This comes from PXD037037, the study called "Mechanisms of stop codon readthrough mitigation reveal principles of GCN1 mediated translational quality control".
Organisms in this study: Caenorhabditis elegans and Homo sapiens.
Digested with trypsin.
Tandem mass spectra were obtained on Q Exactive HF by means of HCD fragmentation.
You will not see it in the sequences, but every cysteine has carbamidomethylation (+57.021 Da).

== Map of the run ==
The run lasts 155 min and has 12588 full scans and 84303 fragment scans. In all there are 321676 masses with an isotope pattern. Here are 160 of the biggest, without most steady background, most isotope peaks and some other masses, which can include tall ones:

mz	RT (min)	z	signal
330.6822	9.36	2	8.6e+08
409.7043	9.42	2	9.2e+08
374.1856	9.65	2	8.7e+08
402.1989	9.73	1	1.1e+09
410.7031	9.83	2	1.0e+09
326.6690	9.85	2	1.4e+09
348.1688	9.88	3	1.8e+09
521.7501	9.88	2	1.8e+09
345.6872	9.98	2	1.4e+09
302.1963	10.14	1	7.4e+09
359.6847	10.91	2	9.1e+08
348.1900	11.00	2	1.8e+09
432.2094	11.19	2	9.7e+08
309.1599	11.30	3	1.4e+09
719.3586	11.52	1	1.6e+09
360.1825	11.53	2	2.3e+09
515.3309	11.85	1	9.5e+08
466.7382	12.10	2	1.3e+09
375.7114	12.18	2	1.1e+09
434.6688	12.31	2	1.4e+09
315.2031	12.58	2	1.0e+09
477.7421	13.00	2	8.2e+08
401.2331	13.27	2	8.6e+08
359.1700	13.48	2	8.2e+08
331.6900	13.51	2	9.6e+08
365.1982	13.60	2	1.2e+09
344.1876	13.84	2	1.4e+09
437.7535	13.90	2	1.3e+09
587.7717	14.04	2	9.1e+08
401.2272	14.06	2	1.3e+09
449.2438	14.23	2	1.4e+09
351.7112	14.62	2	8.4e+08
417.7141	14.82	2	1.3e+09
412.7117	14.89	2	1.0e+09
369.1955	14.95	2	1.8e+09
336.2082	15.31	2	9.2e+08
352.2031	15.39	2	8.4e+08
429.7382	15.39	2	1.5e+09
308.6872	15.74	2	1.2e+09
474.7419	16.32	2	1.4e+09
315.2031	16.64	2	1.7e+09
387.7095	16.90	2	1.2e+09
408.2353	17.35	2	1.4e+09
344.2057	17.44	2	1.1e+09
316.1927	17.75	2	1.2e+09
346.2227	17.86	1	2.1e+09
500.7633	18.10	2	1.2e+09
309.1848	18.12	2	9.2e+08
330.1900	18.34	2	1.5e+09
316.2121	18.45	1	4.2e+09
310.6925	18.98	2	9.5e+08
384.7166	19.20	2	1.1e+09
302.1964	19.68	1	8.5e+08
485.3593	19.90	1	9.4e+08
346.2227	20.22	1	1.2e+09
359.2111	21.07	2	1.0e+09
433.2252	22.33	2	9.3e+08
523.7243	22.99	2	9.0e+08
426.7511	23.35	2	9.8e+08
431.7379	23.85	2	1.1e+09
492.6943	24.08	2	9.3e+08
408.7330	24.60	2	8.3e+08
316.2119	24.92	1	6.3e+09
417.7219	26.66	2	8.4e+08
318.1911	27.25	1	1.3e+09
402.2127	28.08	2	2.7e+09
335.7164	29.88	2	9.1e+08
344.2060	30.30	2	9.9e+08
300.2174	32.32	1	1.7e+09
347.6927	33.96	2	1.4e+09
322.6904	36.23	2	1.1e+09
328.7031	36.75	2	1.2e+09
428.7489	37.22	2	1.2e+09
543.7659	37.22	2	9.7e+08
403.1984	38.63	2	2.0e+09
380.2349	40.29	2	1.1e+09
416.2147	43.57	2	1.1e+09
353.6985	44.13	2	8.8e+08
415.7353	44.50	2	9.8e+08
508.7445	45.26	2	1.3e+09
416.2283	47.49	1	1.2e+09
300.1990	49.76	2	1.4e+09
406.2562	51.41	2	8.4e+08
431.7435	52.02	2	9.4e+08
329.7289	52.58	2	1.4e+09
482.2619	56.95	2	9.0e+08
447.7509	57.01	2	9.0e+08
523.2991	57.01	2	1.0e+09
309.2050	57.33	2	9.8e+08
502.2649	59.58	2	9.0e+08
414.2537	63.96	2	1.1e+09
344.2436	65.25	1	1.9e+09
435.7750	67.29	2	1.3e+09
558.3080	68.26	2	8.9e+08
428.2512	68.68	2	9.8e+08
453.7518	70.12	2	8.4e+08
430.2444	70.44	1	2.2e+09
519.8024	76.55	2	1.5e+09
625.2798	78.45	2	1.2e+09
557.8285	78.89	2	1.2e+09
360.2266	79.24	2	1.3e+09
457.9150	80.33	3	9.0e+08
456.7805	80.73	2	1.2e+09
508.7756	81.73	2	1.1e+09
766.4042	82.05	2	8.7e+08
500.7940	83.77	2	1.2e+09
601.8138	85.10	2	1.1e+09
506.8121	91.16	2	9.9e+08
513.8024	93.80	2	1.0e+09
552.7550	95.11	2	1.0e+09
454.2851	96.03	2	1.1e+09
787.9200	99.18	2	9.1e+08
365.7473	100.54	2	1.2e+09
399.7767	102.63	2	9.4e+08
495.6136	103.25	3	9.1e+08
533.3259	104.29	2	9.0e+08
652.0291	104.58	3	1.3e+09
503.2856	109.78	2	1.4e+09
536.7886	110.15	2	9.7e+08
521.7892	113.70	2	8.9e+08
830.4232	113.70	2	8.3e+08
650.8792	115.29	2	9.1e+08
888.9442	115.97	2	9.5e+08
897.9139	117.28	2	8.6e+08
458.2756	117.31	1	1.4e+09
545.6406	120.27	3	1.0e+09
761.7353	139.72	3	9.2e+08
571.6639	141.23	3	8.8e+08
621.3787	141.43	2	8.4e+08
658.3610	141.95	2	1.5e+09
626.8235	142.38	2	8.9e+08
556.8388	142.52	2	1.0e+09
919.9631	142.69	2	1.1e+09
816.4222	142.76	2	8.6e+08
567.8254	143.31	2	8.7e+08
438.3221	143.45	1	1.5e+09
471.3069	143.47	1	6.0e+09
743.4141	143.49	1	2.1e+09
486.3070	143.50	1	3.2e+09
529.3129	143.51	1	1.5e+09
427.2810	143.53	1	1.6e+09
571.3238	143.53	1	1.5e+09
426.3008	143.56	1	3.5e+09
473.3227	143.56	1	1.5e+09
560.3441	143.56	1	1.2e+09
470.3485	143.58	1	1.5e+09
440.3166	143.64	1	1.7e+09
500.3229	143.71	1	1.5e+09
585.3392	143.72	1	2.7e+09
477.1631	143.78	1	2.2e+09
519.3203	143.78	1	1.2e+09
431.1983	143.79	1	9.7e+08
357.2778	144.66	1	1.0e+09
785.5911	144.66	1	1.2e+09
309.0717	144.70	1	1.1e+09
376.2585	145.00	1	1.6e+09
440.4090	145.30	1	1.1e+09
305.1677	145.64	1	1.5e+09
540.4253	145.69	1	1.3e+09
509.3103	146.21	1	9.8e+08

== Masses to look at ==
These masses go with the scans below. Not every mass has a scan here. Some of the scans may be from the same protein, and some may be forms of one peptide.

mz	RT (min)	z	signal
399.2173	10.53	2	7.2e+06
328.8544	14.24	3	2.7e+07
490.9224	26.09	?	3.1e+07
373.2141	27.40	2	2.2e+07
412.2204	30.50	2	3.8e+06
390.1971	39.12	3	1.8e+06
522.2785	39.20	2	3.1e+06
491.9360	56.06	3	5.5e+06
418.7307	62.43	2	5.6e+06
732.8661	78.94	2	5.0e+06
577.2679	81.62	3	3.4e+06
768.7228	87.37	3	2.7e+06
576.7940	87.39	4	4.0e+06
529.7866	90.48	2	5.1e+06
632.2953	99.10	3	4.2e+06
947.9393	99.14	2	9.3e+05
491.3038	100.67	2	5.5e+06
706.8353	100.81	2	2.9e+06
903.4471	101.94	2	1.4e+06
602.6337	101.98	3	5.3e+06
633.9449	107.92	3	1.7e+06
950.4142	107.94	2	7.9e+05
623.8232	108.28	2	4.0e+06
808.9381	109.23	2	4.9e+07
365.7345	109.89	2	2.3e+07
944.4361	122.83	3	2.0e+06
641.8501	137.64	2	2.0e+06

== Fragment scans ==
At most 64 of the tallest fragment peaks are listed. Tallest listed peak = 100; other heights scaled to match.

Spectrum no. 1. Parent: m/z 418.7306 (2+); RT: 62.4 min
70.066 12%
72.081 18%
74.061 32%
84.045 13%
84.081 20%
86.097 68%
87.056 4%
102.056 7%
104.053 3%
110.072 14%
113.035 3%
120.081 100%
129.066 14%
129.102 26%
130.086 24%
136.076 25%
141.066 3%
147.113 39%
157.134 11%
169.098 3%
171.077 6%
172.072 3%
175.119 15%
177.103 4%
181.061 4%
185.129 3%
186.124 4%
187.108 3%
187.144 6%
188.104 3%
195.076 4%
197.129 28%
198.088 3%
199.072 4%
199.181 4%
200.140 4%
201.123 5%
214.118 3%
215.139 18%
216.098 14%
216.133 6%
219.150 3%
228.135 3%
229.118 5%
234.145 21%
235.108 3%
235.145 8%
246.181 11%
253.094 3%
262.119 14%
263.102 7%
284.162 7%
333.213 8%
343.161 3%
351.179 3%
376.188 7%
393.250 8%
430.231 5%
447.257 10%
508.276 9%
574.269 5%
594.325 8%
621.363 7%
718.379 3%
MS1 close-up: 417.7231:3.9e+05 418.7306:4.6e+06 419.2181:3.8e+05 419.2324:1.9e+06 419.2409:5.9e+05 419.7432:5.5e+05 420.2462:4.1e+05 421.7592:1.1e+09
Explained peaks:
147.113  y1
246.181  y2
393.250  y3
508.276  y4
621.363  y5
216.098  b2
129.102  y1-H2O
130.086  y1-NH3
718.379  y6-NH3
198.088  b2-H2O
199.072  b2-NH3
74.061  a1
188.104  a2
200.140  int(NI-CO)
201.123  int(ID-CO)
228.135  int(NI)
229.118  int(ID)
235.108  int(DF-CO)
263.102  int(DF)
343.161  int(NID)
376.188  int(IDF)
72.081  imm V
84.081  imm K-NH3
86.097  imm L/I
87.056  imm N
120.081  imm F
Top hit: TNIDFVK [0.99]
From: Transcriptional repressor NF-X1 homolog (nfx-1, Q18034)

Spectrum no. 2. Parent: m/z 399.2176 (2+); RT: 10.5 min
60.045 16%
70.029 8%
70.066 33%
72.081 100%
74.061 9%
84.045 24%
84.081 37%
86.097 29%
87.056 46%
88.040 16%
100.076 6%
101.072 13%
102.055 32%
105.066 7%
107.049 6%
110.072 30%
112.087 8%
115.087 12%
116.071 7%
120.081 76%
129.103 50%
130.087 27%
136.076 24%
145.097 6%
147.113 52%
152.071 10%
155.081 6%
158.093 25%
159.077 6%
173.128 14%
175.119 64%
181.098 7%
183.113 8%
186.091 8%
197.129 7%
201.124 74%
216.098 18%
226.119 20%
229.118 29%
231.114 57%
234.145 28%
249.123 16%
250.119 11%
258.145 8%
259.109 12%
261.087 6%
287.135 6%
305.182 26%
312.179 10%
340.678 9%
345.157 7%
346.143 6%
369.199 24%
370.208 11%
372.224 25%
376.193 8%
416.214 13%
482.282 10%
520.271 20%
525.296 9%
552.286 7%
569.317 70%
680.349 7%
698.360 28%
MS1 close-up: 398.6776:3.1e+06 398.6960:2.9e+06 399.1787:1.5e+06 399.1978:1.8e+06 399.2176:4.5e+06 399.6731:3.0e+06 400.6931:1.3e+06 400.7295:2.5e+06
Explained peaks:
175.119  y1
312.179  y2
369.199  y3
482.282  y4
569.317  y5
698.360  y6
229.118  b2
158.093  y1-NH3
552.286  y5-NH3
680.349  y6-H2O
340.678  y6-H2O++
201.124  a2
258.145  int(SLG)
60.045  imm S
72.081  imm V
84.045  imm E-H2O
86.097  imm L/I
102.055  imm E
110.072  imm H
112.087  imm R-NH3
Top hit: VESLGHR [0.99]
From: Small ribosomal subunit protein bS6m (mrps-6, O61791)

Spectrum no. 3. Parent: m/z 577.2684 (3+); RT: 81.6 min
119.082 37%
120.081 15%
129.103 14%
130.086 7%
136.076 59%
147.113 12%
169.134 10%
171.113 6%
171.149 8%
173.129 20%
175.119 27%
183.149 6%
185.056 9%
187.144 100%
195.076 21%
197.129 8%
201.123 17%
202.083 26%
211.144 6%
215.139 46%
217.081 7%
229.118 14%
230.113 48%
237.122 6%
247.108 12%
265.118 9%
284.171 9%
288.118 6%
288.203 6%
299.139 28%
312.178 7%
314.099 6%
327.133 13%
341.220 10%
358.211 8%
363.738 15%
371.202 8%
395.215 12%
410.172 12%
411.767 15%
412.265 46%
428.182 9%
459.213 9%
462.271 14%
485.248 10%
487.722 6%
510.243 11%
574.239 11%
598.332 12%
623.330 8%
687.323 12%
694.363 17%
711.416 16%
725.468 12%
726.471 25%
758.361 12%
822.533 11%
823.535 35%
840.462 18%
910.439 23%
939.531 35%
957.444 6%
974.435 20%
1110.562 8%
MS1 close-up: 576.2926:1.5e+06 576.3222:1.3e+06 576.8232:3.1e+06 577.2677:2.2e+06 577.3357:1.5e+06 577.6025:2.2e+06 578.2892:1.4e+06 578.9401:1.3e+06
Explained peaks:
175.119  y1
312.178  y2
459.213  y3
574.239  y4
687.323  y5
758.361  y6
974.435  y8
487.722  y8++
230.113  b2
395.215  y3-CH4SO
510.243  y4-CH4SO
623.330  y5-CH4SO
694.363  y6-CH4SO
910.439  y8-CH4SO
136.076  imm Y
Top hit: TQYYTVSEALDM[+15.9949]HR [0.99]
From: 39S ribosomal protein L1, mitochondrial (mrpl-1, Q7KPW7)

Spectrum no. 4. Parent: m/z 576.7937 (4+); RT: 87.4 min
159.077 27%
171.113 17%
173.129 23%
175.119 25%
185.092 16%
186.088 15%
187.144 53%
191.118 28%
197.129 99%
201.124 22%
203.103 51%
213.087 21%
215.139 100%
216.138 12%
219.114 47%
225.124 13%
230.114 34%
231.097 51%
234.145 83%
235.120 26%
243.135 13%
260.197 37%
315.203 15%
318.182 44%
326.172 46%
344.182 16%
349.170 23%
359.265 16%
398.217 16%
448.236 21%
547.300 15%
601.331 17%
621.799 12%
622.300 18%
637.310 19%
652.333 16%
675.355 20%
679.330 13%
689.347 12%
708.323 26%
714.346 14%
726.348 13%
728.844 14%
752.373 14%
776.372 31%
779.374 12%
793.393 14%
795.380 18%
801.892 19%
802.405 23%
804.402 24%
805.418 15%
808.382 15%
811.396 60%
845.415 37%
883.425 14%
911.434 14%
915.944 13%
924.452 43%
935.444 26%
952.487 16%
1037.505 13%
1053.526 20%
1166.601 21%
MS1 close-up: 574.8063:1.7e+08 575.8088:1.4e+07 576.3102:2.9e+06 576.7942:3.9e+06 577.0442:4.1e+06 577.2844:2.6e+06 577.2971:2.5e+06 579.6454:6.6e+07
Explained peaks:
234.145  y2
349.170  y3
448.236  y4
714.346  y6
811.396  y7
1053.526  y9
1166.601  y10
652.333  y11++
801.892  y15++
845.415  y16++
924.452  y18++
215.139  b2
344.182  b3
216.138  y2-H2O
793.393  y7-H2O
679.330  y12-NH3++
915.944  y18-NH3++
197.129  b2-H2O
326.172  b3-H2O
187.144  a2
159.077  int(GT)
171.113  int(IG)
186.088  int(NA)
203.103  int(TE-CO)
213.087  int(TE-H2O)
225.124  int(EI-H2O)
231.097  int(TE)
235.120  int(PH)
243.135  int(EI)
Top hit: ITEIGTSGGNAHIELPHEVDSK [0.99]
From: Transmembrane protein 131 homolog (tmem-131, Q18264)
Looks chimeric with: AFMEQFQPR, 2+, precursor 577.28. Ions: y1 175.119, b2 219.114, y4 547.300, y5 675.355, y6 804.402, y7 935.444

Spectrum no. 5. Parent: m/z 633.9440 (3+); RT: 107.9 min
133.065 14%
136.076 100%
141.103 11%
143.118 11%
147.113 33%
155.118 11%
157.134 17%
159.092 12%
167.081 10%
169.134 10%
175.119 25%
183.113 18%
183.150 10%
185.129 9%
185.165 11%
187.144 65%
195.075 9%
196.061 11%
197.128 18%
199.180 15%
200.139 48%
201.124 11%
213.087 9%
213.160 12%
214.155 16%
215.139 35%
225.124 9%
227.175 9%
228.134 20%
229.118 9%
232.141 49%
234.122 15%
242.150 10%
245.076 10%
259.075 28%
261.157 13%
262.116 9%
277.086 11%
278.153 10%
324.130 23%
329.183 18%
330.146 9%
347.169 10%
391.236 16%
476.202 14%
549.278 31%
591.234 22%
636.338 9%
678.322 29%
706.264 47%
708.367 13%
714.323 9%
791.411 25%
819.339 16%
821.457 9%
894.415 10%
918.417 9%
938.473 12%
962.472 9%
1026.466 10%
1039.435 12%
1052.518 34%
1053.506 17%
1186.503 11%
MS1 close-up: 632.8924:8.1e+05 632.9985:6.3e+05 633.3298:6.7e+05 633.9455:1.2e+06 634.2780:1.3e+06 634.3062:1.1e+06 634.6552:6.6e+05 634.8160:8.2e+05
Explained peaks:
175.119  y1
232.141  y2
347.169  y3
591.234  y5
706.264  y6
819.339  y7
1039.435  y9
1186.503  y10
228.134  b2
714.323  b6
918.417  b8
330.146  y3-NH3
200.139  a2
324.130  int(DAH)
136.076  imm Y
Top hit: NIDAHYFGYLDDEDGR [0.99]
From: Protein isy-1 (isy-1, Q20716)

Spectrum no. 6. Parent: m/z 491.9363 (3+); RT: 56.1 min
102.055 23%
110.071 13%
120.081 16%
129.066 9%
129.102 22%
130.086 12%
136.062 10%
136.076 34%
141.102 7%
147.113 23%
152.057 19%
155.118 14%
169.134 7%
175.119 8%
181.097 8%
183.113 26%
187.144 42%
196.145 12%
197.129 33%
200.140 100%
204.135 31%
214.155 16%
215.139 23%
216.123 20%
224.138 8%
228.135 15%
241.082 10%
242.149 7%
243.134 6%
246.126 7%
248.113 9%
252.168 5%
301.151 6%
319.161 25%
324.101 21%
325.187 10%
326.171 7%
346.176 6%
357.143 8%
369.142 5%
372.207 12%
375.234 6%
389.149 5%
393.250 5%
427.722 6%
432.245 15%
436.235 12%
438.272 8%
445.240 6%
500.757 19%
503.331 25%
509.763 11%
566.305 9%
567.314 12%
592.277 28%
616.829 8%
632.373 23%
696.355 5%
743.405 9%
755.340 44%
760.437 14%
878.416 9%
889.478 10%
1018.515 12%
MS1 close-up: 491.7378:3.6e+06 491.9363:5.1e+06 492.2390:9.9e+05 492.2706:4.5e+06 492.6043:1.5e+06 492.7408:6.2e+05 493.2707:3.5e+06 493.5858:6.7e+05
Explained peaks:
147.113  y1
503.331  y4
252.168  y4++
632.373  y5
760.437  y6
889.478  y7
445.240  y7++
1018.515  y8
509.763  y8++
566.305  y9++
616.829  y10++
242.149  b2
129.102  y1-H2O
130.086  y1-NH3
200.140  y3-NH3++
743.405  y6-NH3
372.207  y6-NH3++
436.235  y7-H2O++
500.757  y8-H2O++
224.138  b2-H2O
325.187  b3-H2O
326.171  b3-NH3
438.272  b4-H2O
567.314  b5-H2O
696.355  b6-H2O
214.155  a2
102.055  imm E
Top hit: QLTLEEQESLRK [0.99]
From: Large ribosomal subunit protein mL50 (mrpl-50, Q22623)
Looks chimeric with: NLYCIDGK, 2+, precursor 491.74. Ions: y2 204.135, b2 228.135, y3 319.161, y4 432.245, y5 592.277, y6 755.340

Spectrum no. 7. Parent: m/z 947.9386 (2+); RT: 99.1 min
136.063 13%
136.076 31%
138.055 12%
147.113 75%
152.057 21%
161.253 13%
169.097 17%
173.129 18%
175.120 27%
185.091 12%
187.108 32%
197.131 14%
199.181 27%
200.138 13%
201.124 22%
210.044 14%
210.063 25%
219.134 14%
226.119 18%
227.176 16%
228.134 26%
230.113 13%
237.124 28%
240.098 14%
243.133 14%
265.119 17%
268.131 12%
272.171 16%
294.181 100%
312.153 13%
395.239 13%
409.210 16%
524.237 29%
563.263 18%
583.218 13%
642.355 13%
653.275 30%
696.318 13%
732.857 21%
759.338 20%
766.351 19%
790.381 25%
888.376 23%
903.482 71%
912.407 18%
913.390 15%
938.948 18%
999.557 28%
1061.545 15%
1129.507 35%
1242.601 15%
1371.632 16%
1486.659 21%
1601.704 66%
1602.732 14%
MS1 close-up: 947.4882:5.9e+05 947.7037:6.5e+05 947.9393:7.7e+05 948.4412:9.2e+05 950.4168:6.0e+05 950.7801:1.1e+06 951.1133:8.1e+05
Explained peaks:
147.113  y1
294.181  y2
409.210  y3
524.237  y4
653.275  y5
766.351  y6
732.857  y12++
790.381  y13++
201.124  b2
759.338  b7
888.376  b8
1129.507  b10
1242.601  b11
1371.632  b12
1486.659  b13
1601.704  b14
173.129  a2
938.948  precursor-H2O++
243.133  int(EI)
Top hit: SIDDRGDEIQLEDDFK [0.99]
From: Prion-like-(Q/N-rich)-domain-bearing protein (pqn-24, O01876)

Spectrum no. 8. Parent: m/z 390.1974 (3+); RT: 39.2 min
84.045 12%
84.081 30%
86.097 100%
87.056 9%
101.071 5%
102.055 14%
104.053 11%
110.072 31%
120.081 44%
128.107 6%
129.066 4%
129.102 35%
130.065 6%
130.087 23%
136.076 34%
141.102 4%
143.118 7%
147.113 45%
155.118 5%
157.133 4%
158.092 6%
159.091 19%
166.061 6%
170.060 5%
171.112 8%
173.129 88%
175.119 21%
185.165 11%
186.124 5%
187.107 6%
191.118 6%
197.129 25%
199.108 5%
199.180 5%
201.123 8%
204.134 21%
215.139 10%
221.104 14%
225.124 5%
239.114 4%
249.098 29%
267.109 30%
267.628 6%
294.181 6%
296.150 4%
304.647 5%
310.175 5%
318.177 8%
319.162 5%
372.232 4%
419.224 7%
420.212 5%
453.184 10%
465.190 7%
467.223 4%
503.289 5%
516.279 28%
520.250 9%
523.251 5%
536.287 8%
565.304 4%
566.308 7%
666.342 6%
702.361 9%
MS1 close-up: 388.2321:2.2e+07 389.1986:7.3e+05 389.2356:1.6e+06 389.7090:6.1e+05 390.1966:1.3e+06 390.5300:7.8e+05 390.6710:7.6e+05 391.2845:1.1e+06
Explained peaks:
147.113  y1
204.134  y2
318.177  y3
419.224  y4
516.279  y5
702.361  y6
420.212  y7++
201.123  b2
467.223  b4
129.102  y1-H2O
130.087  y1-NH3
186.124  y2-H2O
187.107  y2-NH3
173.129  a2
171.112  int(PT-CO)
199.108  int(PT)
239.114  int(EH-CO)
249.098  int(EH-H2O)
267.109  int(EH)
453.184  int(EHW)
84.045  imm E-H2O
84.081  imm K-NH3
86.097  imm L/I
87.056  imm N
102.055  imm E
110.072  imm H
159.091  imm W
Top hit: SIEHWPTNGK [0.99]
From: Large ribosomal subunit protein mL50 (mrpl-50, Q22623)

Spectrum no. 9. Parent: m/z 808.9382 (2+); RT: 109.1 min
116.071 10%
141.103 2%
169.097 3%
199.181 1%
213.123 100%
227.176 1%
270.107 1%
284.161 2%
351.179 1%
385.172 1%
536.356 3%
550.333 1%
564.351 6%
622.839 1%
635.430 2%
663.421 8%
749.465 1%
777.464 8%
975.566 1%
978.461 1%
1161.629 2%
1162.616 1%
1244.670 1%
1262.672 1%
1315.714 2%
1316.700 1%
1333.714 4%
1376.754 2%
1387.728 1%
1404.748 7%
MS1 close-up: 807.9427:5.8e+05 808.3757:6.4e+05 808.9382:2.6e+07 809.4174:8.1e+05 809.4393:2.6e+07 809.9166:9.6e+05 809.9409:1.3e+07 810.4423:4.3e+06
Explained peaks:
116.071  y1
213.123  y2
284.161  y3
227.176  b2
564.351  b5
663.421  b6
777.464  b7
975.566  b9
1161.629  b11
1262.672  b12
1333.714  b13
1404.748  b14
1244.670  b12-H2O
622.839  b12-H2O++
1315.714  b13-H2O
1387.728  b14-NH3
199.181  a2
536.356  a5
749.465  a7
1376.754  a14
141.103  int(AP-CO)
169.097  int(AP)
351.179  int(HVN)
385.172  int(PTGE)
Top hit: ILSLHVNPTGETAAPP [0.99]
From: Nematode cuticle collagen N-terminal domain-containing protein (col-184, Q19470)

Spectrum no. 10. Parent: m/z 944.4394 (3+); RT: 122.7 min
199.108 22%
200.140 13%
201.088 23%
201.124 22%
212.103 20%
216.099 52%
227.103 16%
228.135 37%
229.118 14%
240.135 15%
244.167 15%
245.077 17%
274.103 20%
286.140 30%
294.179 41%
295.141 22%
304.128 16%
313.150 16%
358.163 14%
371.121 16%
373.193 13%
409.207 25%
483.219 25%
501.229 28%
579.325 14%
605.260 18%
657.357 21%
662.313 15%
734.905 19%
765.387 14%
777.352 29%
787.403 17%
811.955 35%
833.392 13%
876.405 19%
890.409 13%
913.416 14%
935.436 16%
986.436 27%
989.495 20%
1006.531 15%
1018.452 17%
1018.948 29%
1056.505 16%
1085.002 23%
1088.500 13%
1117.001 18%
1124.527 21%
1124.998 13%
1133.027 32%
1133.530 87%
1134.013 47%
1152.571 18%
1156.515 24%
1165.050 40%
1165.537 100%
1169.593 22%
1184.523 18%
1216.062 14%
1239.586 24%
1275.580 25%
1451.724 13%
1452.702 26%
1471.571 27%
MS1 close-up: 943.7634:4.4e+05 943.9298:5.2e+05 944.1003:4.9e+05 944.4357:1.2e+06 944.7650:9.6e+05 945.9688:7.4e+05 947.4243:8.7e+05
Explained peaks: nothing assigned
Top hit: no reliable match

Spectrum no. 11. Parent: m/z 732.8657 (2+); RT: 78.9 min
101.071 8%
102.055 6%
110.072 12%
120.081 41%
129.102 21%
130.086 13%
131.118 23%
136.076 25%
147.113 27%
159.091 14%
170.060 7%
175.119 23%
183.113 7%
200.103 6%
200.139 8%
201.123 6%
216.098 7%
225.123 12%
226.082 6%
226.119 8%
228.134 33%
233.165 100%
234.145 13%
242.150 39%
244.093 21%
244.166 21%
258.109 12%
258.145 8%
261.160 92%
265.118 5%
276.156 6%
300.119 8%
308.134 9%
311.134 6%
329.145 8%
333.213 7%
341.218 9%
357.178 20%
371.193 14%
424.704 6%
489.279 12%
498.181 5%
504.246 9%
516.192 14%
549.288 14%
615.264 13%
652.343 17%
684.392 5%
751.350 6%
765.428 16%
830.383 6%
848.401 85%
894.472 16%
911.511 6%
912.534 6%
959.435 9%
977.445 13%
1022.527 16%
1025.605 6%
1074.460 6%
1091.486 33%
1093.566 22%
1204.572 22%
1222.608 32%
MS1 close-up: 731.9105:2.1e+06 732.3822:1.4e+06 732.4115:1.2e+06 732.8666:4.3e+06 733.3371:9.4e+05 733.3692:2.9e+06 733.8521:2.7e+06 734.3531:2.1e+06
Explained peaks:
147.113  y1
234.145  y2
333.213  y3
549.288  y5
751.350  y7
848.401  y8
424.704  y8++
977.445  y9
1091.486  y10
1204.572  y11
261.160  b2
129.102  y1-H2O
130.086  y1-NH3
830.383  y8-H2O
959.435  y9-H2O
1074.460  y10-NH3
233.165  a2
200.139  int(IN-CO)
216.098  int(NE-CO)
226.082  int(NE-H2O)
228.134  int(IN)
244.093  int(NE)
300.119  int(PSD)
357.178  int(INE)
504.246  int(FINE)
516.192  int(PSDSE)
615.264  int(PSDSEV)
102.055  imm E
120.081  imm F
Top hit: IFINEPSDSEVSK [0.99]
From: Uncharacterized protein (C17E7.9, Q965M7)

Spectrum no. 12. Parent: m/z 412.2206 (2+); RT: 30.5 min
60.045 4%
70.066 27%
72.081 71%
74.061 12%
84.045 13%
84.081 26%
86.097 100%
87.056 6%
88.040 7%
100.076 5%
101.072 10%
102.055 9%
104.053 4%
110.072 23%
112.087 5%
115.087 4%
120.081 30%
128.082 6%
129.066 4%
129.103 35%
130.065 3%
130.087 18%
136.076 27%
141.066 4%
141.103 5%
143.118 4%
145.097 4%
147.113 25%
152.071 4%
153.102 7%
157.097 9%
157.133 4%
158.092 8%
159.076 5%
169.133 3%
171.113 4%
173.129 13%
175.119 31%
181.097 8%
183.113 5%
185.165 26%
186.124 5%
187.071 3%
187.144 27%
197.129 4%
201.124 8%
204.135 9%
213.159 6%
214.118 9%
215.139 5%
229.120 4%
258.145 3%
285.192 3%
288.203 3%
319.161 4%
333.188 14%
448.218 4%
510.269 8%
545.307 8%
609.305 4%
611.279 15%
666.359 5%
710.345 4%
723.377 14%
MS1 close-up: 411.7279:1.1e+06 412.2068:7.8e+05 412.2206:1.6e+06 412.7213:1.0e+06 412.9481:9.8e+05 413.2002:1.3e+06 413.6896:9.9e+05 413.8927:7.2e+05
Explained peaks:
175.119  y1
333.188  y3
448.218  y4
611.279  y5
710.345  y6
213.159  b2
158.092  y1-NH3
185.165  a2
60.045  imm S
72.081  imm V
86.097  imm L/I
88.040  imm D
112.087  imm R-NH3
136.076  imm Y
Top hit: LVYDSAR [0.98]
From: Teneurin-1 (ten-1, G5EGQ6)

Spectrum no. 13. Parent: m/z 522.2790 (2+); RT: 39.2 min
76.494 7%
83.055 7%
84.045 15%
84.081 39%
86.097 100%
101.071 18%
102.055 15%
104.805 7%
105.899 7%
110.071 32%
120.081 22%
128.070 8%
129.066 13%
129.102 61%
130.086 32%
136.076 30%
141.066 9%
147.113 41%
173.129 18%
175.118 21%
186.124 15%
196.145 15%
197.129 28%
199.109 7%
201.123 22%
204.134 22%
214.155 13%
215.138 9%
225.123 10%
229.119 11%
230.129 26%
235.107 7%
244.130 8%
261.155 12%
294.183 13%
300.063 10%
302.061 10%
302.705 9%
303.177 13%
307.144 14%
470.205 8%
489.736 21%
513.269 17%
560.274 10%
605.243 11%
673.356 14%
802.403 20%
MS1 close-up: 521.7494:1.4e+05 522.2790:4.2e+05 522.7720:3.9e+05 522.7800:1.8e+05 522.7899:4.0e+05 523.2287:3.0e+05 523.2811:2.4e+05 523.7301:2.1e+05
Explained peaks:
175.118  y1
303.177  y2
560.274  y4
673.356  y5
802.403  y6
225.123  b2-NH3
101.071  a1
214.155  a2
513.269  precursor-H2O++
84.045  imm E-H2O
86.097  imm L/I
102.055  imm E
Top hit: QLEIQEQR [0.98]
From: Transcriptional repressor NF-X1 homolog (nfx-1, Q18034)

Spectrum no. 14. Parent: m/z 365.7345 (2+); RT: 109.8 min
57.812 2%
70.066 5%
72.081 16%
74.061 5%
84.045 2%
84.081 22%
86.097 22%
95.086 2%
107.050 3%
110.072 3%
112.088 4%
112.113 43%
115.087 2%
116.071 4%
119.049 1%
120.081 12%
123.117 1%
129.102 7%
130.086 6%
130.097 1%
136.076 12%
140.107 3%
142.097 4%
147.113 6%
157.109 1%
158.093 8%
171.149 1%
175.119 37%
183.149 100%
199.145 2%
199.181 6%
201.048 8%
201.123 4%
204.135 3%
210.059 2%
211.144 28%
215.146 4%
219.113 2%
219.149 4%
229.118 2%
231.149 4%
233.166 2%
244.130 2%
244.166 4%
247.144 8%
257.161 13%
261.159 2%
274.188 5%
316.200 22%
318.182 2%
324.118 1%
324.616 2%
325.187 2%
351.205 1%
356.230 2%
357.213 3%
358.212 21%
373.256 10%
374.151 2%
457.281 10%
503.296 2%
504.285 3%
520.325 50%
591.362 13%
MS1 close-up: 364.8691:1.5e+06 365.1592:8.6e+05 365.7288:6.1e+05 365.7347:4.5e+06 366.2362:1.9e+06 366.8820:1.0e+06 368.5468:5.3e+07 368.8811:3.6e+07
Explained peaks: nothing assigned
Top hit: not identified

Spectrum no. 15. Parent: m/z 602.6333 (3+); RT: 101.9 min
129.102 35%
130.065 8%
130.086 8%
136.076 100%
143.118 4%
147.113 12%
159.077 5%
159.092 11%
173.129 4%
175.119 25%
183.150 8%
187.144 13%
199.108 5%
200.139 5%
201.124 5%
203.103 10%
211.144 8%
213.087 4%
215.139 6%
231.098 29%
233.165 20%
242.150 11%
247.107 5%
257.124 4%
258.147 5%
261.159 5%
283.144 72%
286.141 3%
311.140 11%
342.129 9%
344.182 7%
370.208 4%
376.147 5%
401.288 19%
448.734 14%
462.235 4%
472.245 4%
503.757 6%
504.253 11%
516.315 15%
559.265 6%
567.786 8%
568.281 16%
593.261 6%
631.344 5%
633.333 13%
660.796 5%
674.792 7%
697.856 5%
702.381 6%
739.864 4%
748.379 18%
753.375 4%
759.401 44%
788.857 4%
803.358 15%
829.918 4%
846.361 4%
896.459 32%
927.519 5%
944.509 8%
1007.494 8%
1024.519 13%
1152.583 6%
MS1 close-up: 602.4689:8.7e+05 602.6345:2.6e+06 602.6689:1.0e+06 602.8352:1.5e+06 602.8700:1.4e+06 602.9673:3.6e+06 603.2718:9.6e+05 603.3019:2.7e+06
Explained peaks:
175.119  y1
401.288  y3
516.315  y4
631.344  y5
702.381  y6
759.401  y7
896.459  y8
448.734  y8++
1024.519  y9
1152.583  y10
633.333  y11++
697.856  y12++
748.379  y13++
829.918  y14++
311.140  b2
1007.494  y9-NH3
503.757  y9-H2O++
504.253  y9-NH3++
567.786  y10-H2O++
568.281  y10-NH3++
739.864  y13-NH3++
283.144  a2
203.103  int(TE-CO)
213.087  int(TE-H2O)
231.098  int(TE)
242.150  int(LQ)
257.124  int(QQ)
344.182  int(TEL)
370.208  int(LQQ)
136.076  imm Y
Top hit: FYTELQQHGADDLLR [0.99]
From: Probable actin-related protein 2/3 complex subunit 2 (arx-4, Q8WTM6)

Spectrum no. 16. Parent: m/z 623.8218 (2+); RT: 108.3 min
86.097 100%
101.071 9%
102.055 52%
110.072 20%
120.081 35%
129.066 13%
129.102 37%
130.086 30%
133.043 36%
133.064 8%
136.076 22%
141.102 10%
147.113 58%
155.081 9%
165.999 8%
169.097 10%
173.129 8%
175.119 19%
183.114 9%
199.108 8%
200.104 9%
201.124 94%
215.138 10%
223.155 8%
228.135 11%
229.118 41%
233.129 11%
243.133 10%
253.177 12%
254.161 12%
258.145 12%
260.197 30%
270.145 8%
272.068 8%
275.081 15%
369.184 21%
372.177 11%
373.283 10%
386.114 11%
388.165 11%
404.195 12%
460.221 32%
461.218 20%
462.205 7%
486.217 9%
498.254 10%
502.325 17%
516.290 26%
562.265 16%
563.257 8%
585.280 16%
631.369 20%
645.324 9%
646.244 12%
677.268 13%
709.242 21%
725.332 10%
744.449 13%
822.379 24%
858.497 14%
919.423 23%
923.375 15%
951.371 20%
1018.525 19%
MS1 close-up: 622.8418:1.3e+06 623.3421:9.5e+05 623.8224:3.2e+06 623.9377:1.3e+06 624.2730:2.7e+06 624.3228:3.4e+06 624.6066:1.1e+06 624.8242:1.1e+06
Explained peaks:
147.113  y1
260.197  y2
373.283  y3
502.325  y4
631.369  y5
744.449  y6
858.497  y7
1018.525  y8
229.118  b2
129.102  y1-H2O
130.086  y1-NH3
201.124  a2
372.177  int(LEE)
388.165  int(CNL)
486.217  int(NLEE)
86.097  imm L/I
102.055  imm E
133.043  imm C(cam)
Top hit: VECNLEEILK [0.99]
From: Small ribosomal subunit protein bS6m (mrps-6, O61791)

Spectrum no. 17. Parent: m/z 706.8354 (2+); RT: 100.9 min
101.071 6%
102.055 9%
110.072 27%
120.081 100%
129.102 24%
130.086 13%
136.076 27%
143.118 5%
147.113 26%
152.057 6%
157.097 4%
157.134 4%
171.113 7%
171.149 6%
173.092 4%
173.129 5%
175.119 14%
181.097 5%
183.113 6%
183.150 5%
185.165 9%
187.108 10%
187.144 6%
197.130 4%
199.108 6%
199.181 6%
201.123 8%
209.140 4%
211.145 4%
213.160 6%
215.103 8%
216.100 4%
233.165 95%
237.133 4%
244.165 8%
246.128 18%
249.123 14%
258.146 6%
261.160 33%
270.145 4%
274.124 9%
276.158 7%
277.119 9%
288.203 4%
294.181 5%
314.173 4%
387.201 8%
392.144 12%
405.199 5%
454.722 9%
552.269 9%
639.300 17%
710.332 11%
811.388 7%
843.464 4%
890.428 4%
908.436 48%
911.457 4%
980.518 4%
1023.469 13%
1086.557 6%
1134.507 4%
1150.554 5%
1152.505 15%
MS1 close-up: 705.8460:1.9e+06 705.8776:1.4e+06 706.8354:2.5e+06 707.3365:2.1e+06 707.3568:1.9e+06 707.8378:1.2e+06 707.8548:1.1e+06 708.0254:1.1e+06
Explained peaks:
147.113  y1
276.158  y2
405.199  y3
552.269  y4
639.300  y5
710.332  y6
811.388  y7
908.436  y8
454.722  y8++
1023.469  y9
1152.505  y10
261.160  b2
129.102  y1-H2O
130.086  y1-NH3
258.146  y2-H2O
890.428  y8-H2O
1134.507  y10-H2O
233.165  a2
171.113  int(PT-CO)
173.092  int(TA)
181.097  int(PT-H2O)
199.108  int(PT)
249.123  int(FE-CO)
270.145  int(PTA)
277.119  int(FE)
392.144  int(FED)
102.055  imm E
120.081  imm F
Top hit: LFEDPTASFEEK [0.99]
From: NR LBD domain-containing protein (CELE_Y39E4B.10, A0A679L8N0)

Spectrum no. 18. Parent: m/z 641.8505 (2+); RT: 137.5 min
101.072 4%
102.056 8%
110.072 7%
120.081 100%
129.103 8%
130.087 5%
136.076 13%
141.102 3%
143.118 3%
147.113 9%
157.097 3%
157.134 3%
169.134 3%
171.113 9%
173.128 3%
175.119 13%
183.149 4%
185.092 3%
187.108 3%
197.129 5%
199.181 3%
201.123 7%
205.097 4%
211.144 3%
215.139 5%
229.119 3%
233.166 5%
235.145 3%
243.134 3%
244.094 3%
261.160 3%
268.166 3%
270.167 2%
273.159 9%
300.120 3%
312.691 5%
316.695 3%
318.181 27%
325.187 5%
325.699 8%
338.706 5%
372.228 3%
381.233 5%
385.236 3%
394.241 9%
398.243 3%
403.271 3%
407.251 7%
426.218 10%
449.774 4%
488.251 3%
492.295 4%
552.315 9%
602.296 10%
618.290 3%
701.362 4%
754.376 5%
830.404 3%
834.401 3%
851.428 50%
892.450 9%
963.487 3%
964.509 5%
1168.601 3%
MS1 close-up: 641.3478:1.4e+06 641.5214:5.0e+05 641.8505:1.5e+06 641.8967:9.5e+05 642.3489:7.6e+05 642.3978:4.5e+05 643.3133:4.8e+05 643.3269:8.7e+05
Explained peaks:
175.119  y1
552.315  y4
754.376  y6
851.428  y7
426.218  y7++
964.509  y8
1168.601  y10
171.113  b2
318.181  b3
372.228  y3-NH3
834.401  y7-NH3
143.118  a2
157.097  int(PS-CO)
183.149  int(LP-CO)
185.092  int(PS)
197.129  int(TL-H2O)
205.097  int(GF)
211.144  int(LP)
215.139  int(TL)
233.166  int(FL-CO)
261.160  int(FL)
300.120  int(PSD)
120.081  imm F
136.076  imm Y
Top hit: LGFLPSDYTLR as its M+1 isotope [0.99]
From: Transmembrane protein 131 homolog (tmem-131, Q18264)

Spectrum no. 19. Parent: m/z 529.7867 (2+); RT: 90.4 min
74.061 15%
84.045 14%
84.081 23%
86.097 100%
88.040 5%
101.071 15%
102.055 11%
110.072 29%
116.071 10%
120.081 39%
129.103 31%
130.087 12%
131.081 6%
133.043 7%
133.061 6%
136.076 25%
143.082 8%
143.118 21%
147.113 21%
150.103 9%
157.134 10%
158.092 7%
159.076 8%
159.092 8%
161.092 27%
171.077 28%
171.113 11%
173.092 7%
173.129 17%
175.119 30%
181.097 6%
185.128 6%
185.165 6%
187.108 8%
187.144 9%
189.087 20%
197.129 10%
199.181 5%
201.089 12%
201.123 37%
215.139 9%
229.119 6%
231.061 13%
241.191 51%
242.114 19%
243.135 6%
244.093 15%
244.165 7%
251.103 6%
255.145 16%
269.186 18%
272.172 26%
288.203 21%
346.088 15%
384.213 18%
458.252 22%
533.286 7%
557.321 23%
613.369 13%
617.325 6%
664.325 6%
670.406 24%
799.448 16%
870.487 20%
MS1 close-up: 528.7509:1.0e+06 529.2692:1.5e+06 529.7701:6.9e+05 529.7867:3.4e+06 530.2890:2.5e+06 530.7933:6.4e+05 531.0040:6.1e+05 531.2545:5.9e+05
Explained peaks:
175.119  y1
272.172  y2
458.252  y3
557.321  y4
670.406  y5
799.448  y6
870.487  y7
189.087  b2
158.092  y1-NH3
255.145  y2-NH3
171.077  b2-H2O
242.114  b3-H2O
74.061  a1
161.092  a2
84.045  imm E-H2O
86.097  imm L/I
102.055  imm E
159.092  imm W
Top hit: TSAELVWPR [0.99]
From: Transmembrane protein 131 homolog (tmem-131, Q18264)

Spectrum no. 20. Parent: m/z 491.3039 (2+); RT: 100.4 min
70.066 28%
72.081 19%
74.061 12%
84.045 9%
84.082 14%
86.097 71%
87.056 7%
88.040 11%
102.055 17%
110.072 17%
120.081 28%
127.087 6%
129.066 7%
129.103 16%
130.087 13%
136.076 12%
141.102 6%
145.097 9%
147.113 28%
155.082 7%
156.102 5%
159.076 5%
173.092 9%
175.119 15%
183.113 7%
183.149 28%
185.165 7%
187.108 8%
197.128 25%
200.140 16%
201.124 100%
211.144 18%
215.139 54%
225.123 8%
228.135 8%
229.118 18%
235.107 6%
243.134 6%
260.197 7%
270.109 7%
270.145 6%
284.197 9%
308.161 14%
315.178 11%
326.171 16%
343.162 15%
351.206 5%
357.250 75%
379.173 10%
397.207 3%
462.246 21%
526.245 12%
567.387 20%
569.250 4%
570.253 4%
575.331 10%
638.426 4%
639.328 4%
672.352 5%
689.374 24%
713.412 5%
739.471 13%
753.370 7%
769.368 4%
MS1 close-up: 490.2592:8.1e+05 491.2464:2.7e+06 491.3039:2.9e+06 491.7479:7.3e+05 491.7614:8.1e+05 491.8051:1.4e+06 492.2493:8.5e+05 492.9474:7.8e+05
Explained peaks:
147.113  y1
260.197  y2
357.250  y3
567.387  y5
284.197  y5++
638.426  y6
739.471  y7
243.134  b2
129.103  y1-H2O
130.087  y1-NH3
225.123  b2-H2O
326.171  b3-H2O
397.207  b4-H2O
102.055  a1
215.139  a2
270.145  int(TAP)
70.066  imm P
74.061  imm T
84.045  imm E-H2O
84.082  imm K-NH3
86.097  imm L/I
Top hit: EITAPIPLK [0.99]
From: Transcriptional repressor NF-X1 homolog (nfx-1, Q18034)

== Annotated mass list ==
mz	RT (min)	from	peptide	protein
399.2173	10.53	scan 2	VESLGHR	mrps-6
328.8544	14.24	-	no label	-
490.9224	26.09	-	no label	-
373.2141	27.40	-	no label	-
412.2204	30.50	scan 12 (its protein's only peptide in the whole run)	LVYDSAR	ten-1 (rests on one peptide)
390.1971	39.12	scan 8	SIEHWPTNGK	mrpl-50
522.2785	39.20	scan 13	QLEIQEQR	nfx-1
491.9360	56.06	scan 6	QLTLEEQESLRK	mrpl-50
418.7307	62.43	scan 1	TNIDFVK	nfx-1
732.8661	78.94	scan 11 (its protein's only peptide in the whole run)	IFINEPSDSEVSK	C17E7.9 (rests on one peptide)
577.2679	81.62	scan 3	TQYYTVSEALDM[+15.9949]HR	mrpl-1
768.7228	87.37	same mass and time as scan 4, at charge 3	ITEIGTSGGNAHIELPHEVDSK	tmem-131
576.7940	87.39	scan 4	ITEIGTSGGNAHIELPHEVDSK	tmem-131
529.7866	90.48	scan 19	TSAELVWPR	tmem-131
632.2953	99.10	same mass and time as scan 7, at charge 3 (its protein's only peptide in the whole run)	SIDDRGDEIQLEDDFK	pqn-24 (rests on one peptide)
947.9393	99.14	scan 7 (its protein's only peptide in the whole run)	SIDDRGDEIQLEDDFK	pqn-24 (rests on one peptide)
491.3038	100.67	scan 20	EITAPIPLK	nfx-1
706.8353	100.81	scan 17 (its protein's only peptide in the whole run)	LFEDPTASFEEK	NR LBD domain-containing protein (A0A679L8N0) (rests on one peptide)
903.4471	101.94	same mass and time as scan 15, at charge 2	FYTELQQHGADDLLR	arx-4
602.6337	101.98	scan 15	FYTELQQHGADDLLR	arx-4
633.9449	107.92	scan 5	NIDAHYFGYLDDEDGR	isy-1
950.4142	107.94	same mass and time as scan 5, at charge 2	NIDAHYFGYLDDEDGR	isy-1
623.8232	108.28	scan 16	VECNLEEILK	mrps-6
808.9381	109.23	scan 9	ILSLHVNPTGETAAPP	col-184
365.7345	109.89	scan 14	no label	-
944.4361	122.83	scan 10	no label	-
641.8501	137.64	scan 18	LGFLPSDYTLR as its M+1 isotope	tmem-131

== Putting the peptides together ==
- Scans 1, 13 and 20: 3 peptides of Transcriptional repressor NF-X1 homolog (nfx-1, Q18034). These scans cover residues 144-151, 865-871 and 1004-1012 of its 1119 residues.
- Scans 2 and 16: 2 peptides of Small ribosomal subunit protein bS6m (mrps-6, O61791). These scans cover residues 39-45 and 106-115 of its 162 residues.
- Scans 4, 18 and 19: 3 peptides of Transmembrane protein 131 homolog (tmem-131, Q18264). These scans cover residues 249-270, 848-856 and 987-997 of its 1831 residues.
- Scans 6 and 8: 2 peptides of Large ribosomal subunit protein mL50 (mrpl-50, Q22623). These scans cover residues 31-42 and 143-152 of its 285 residues.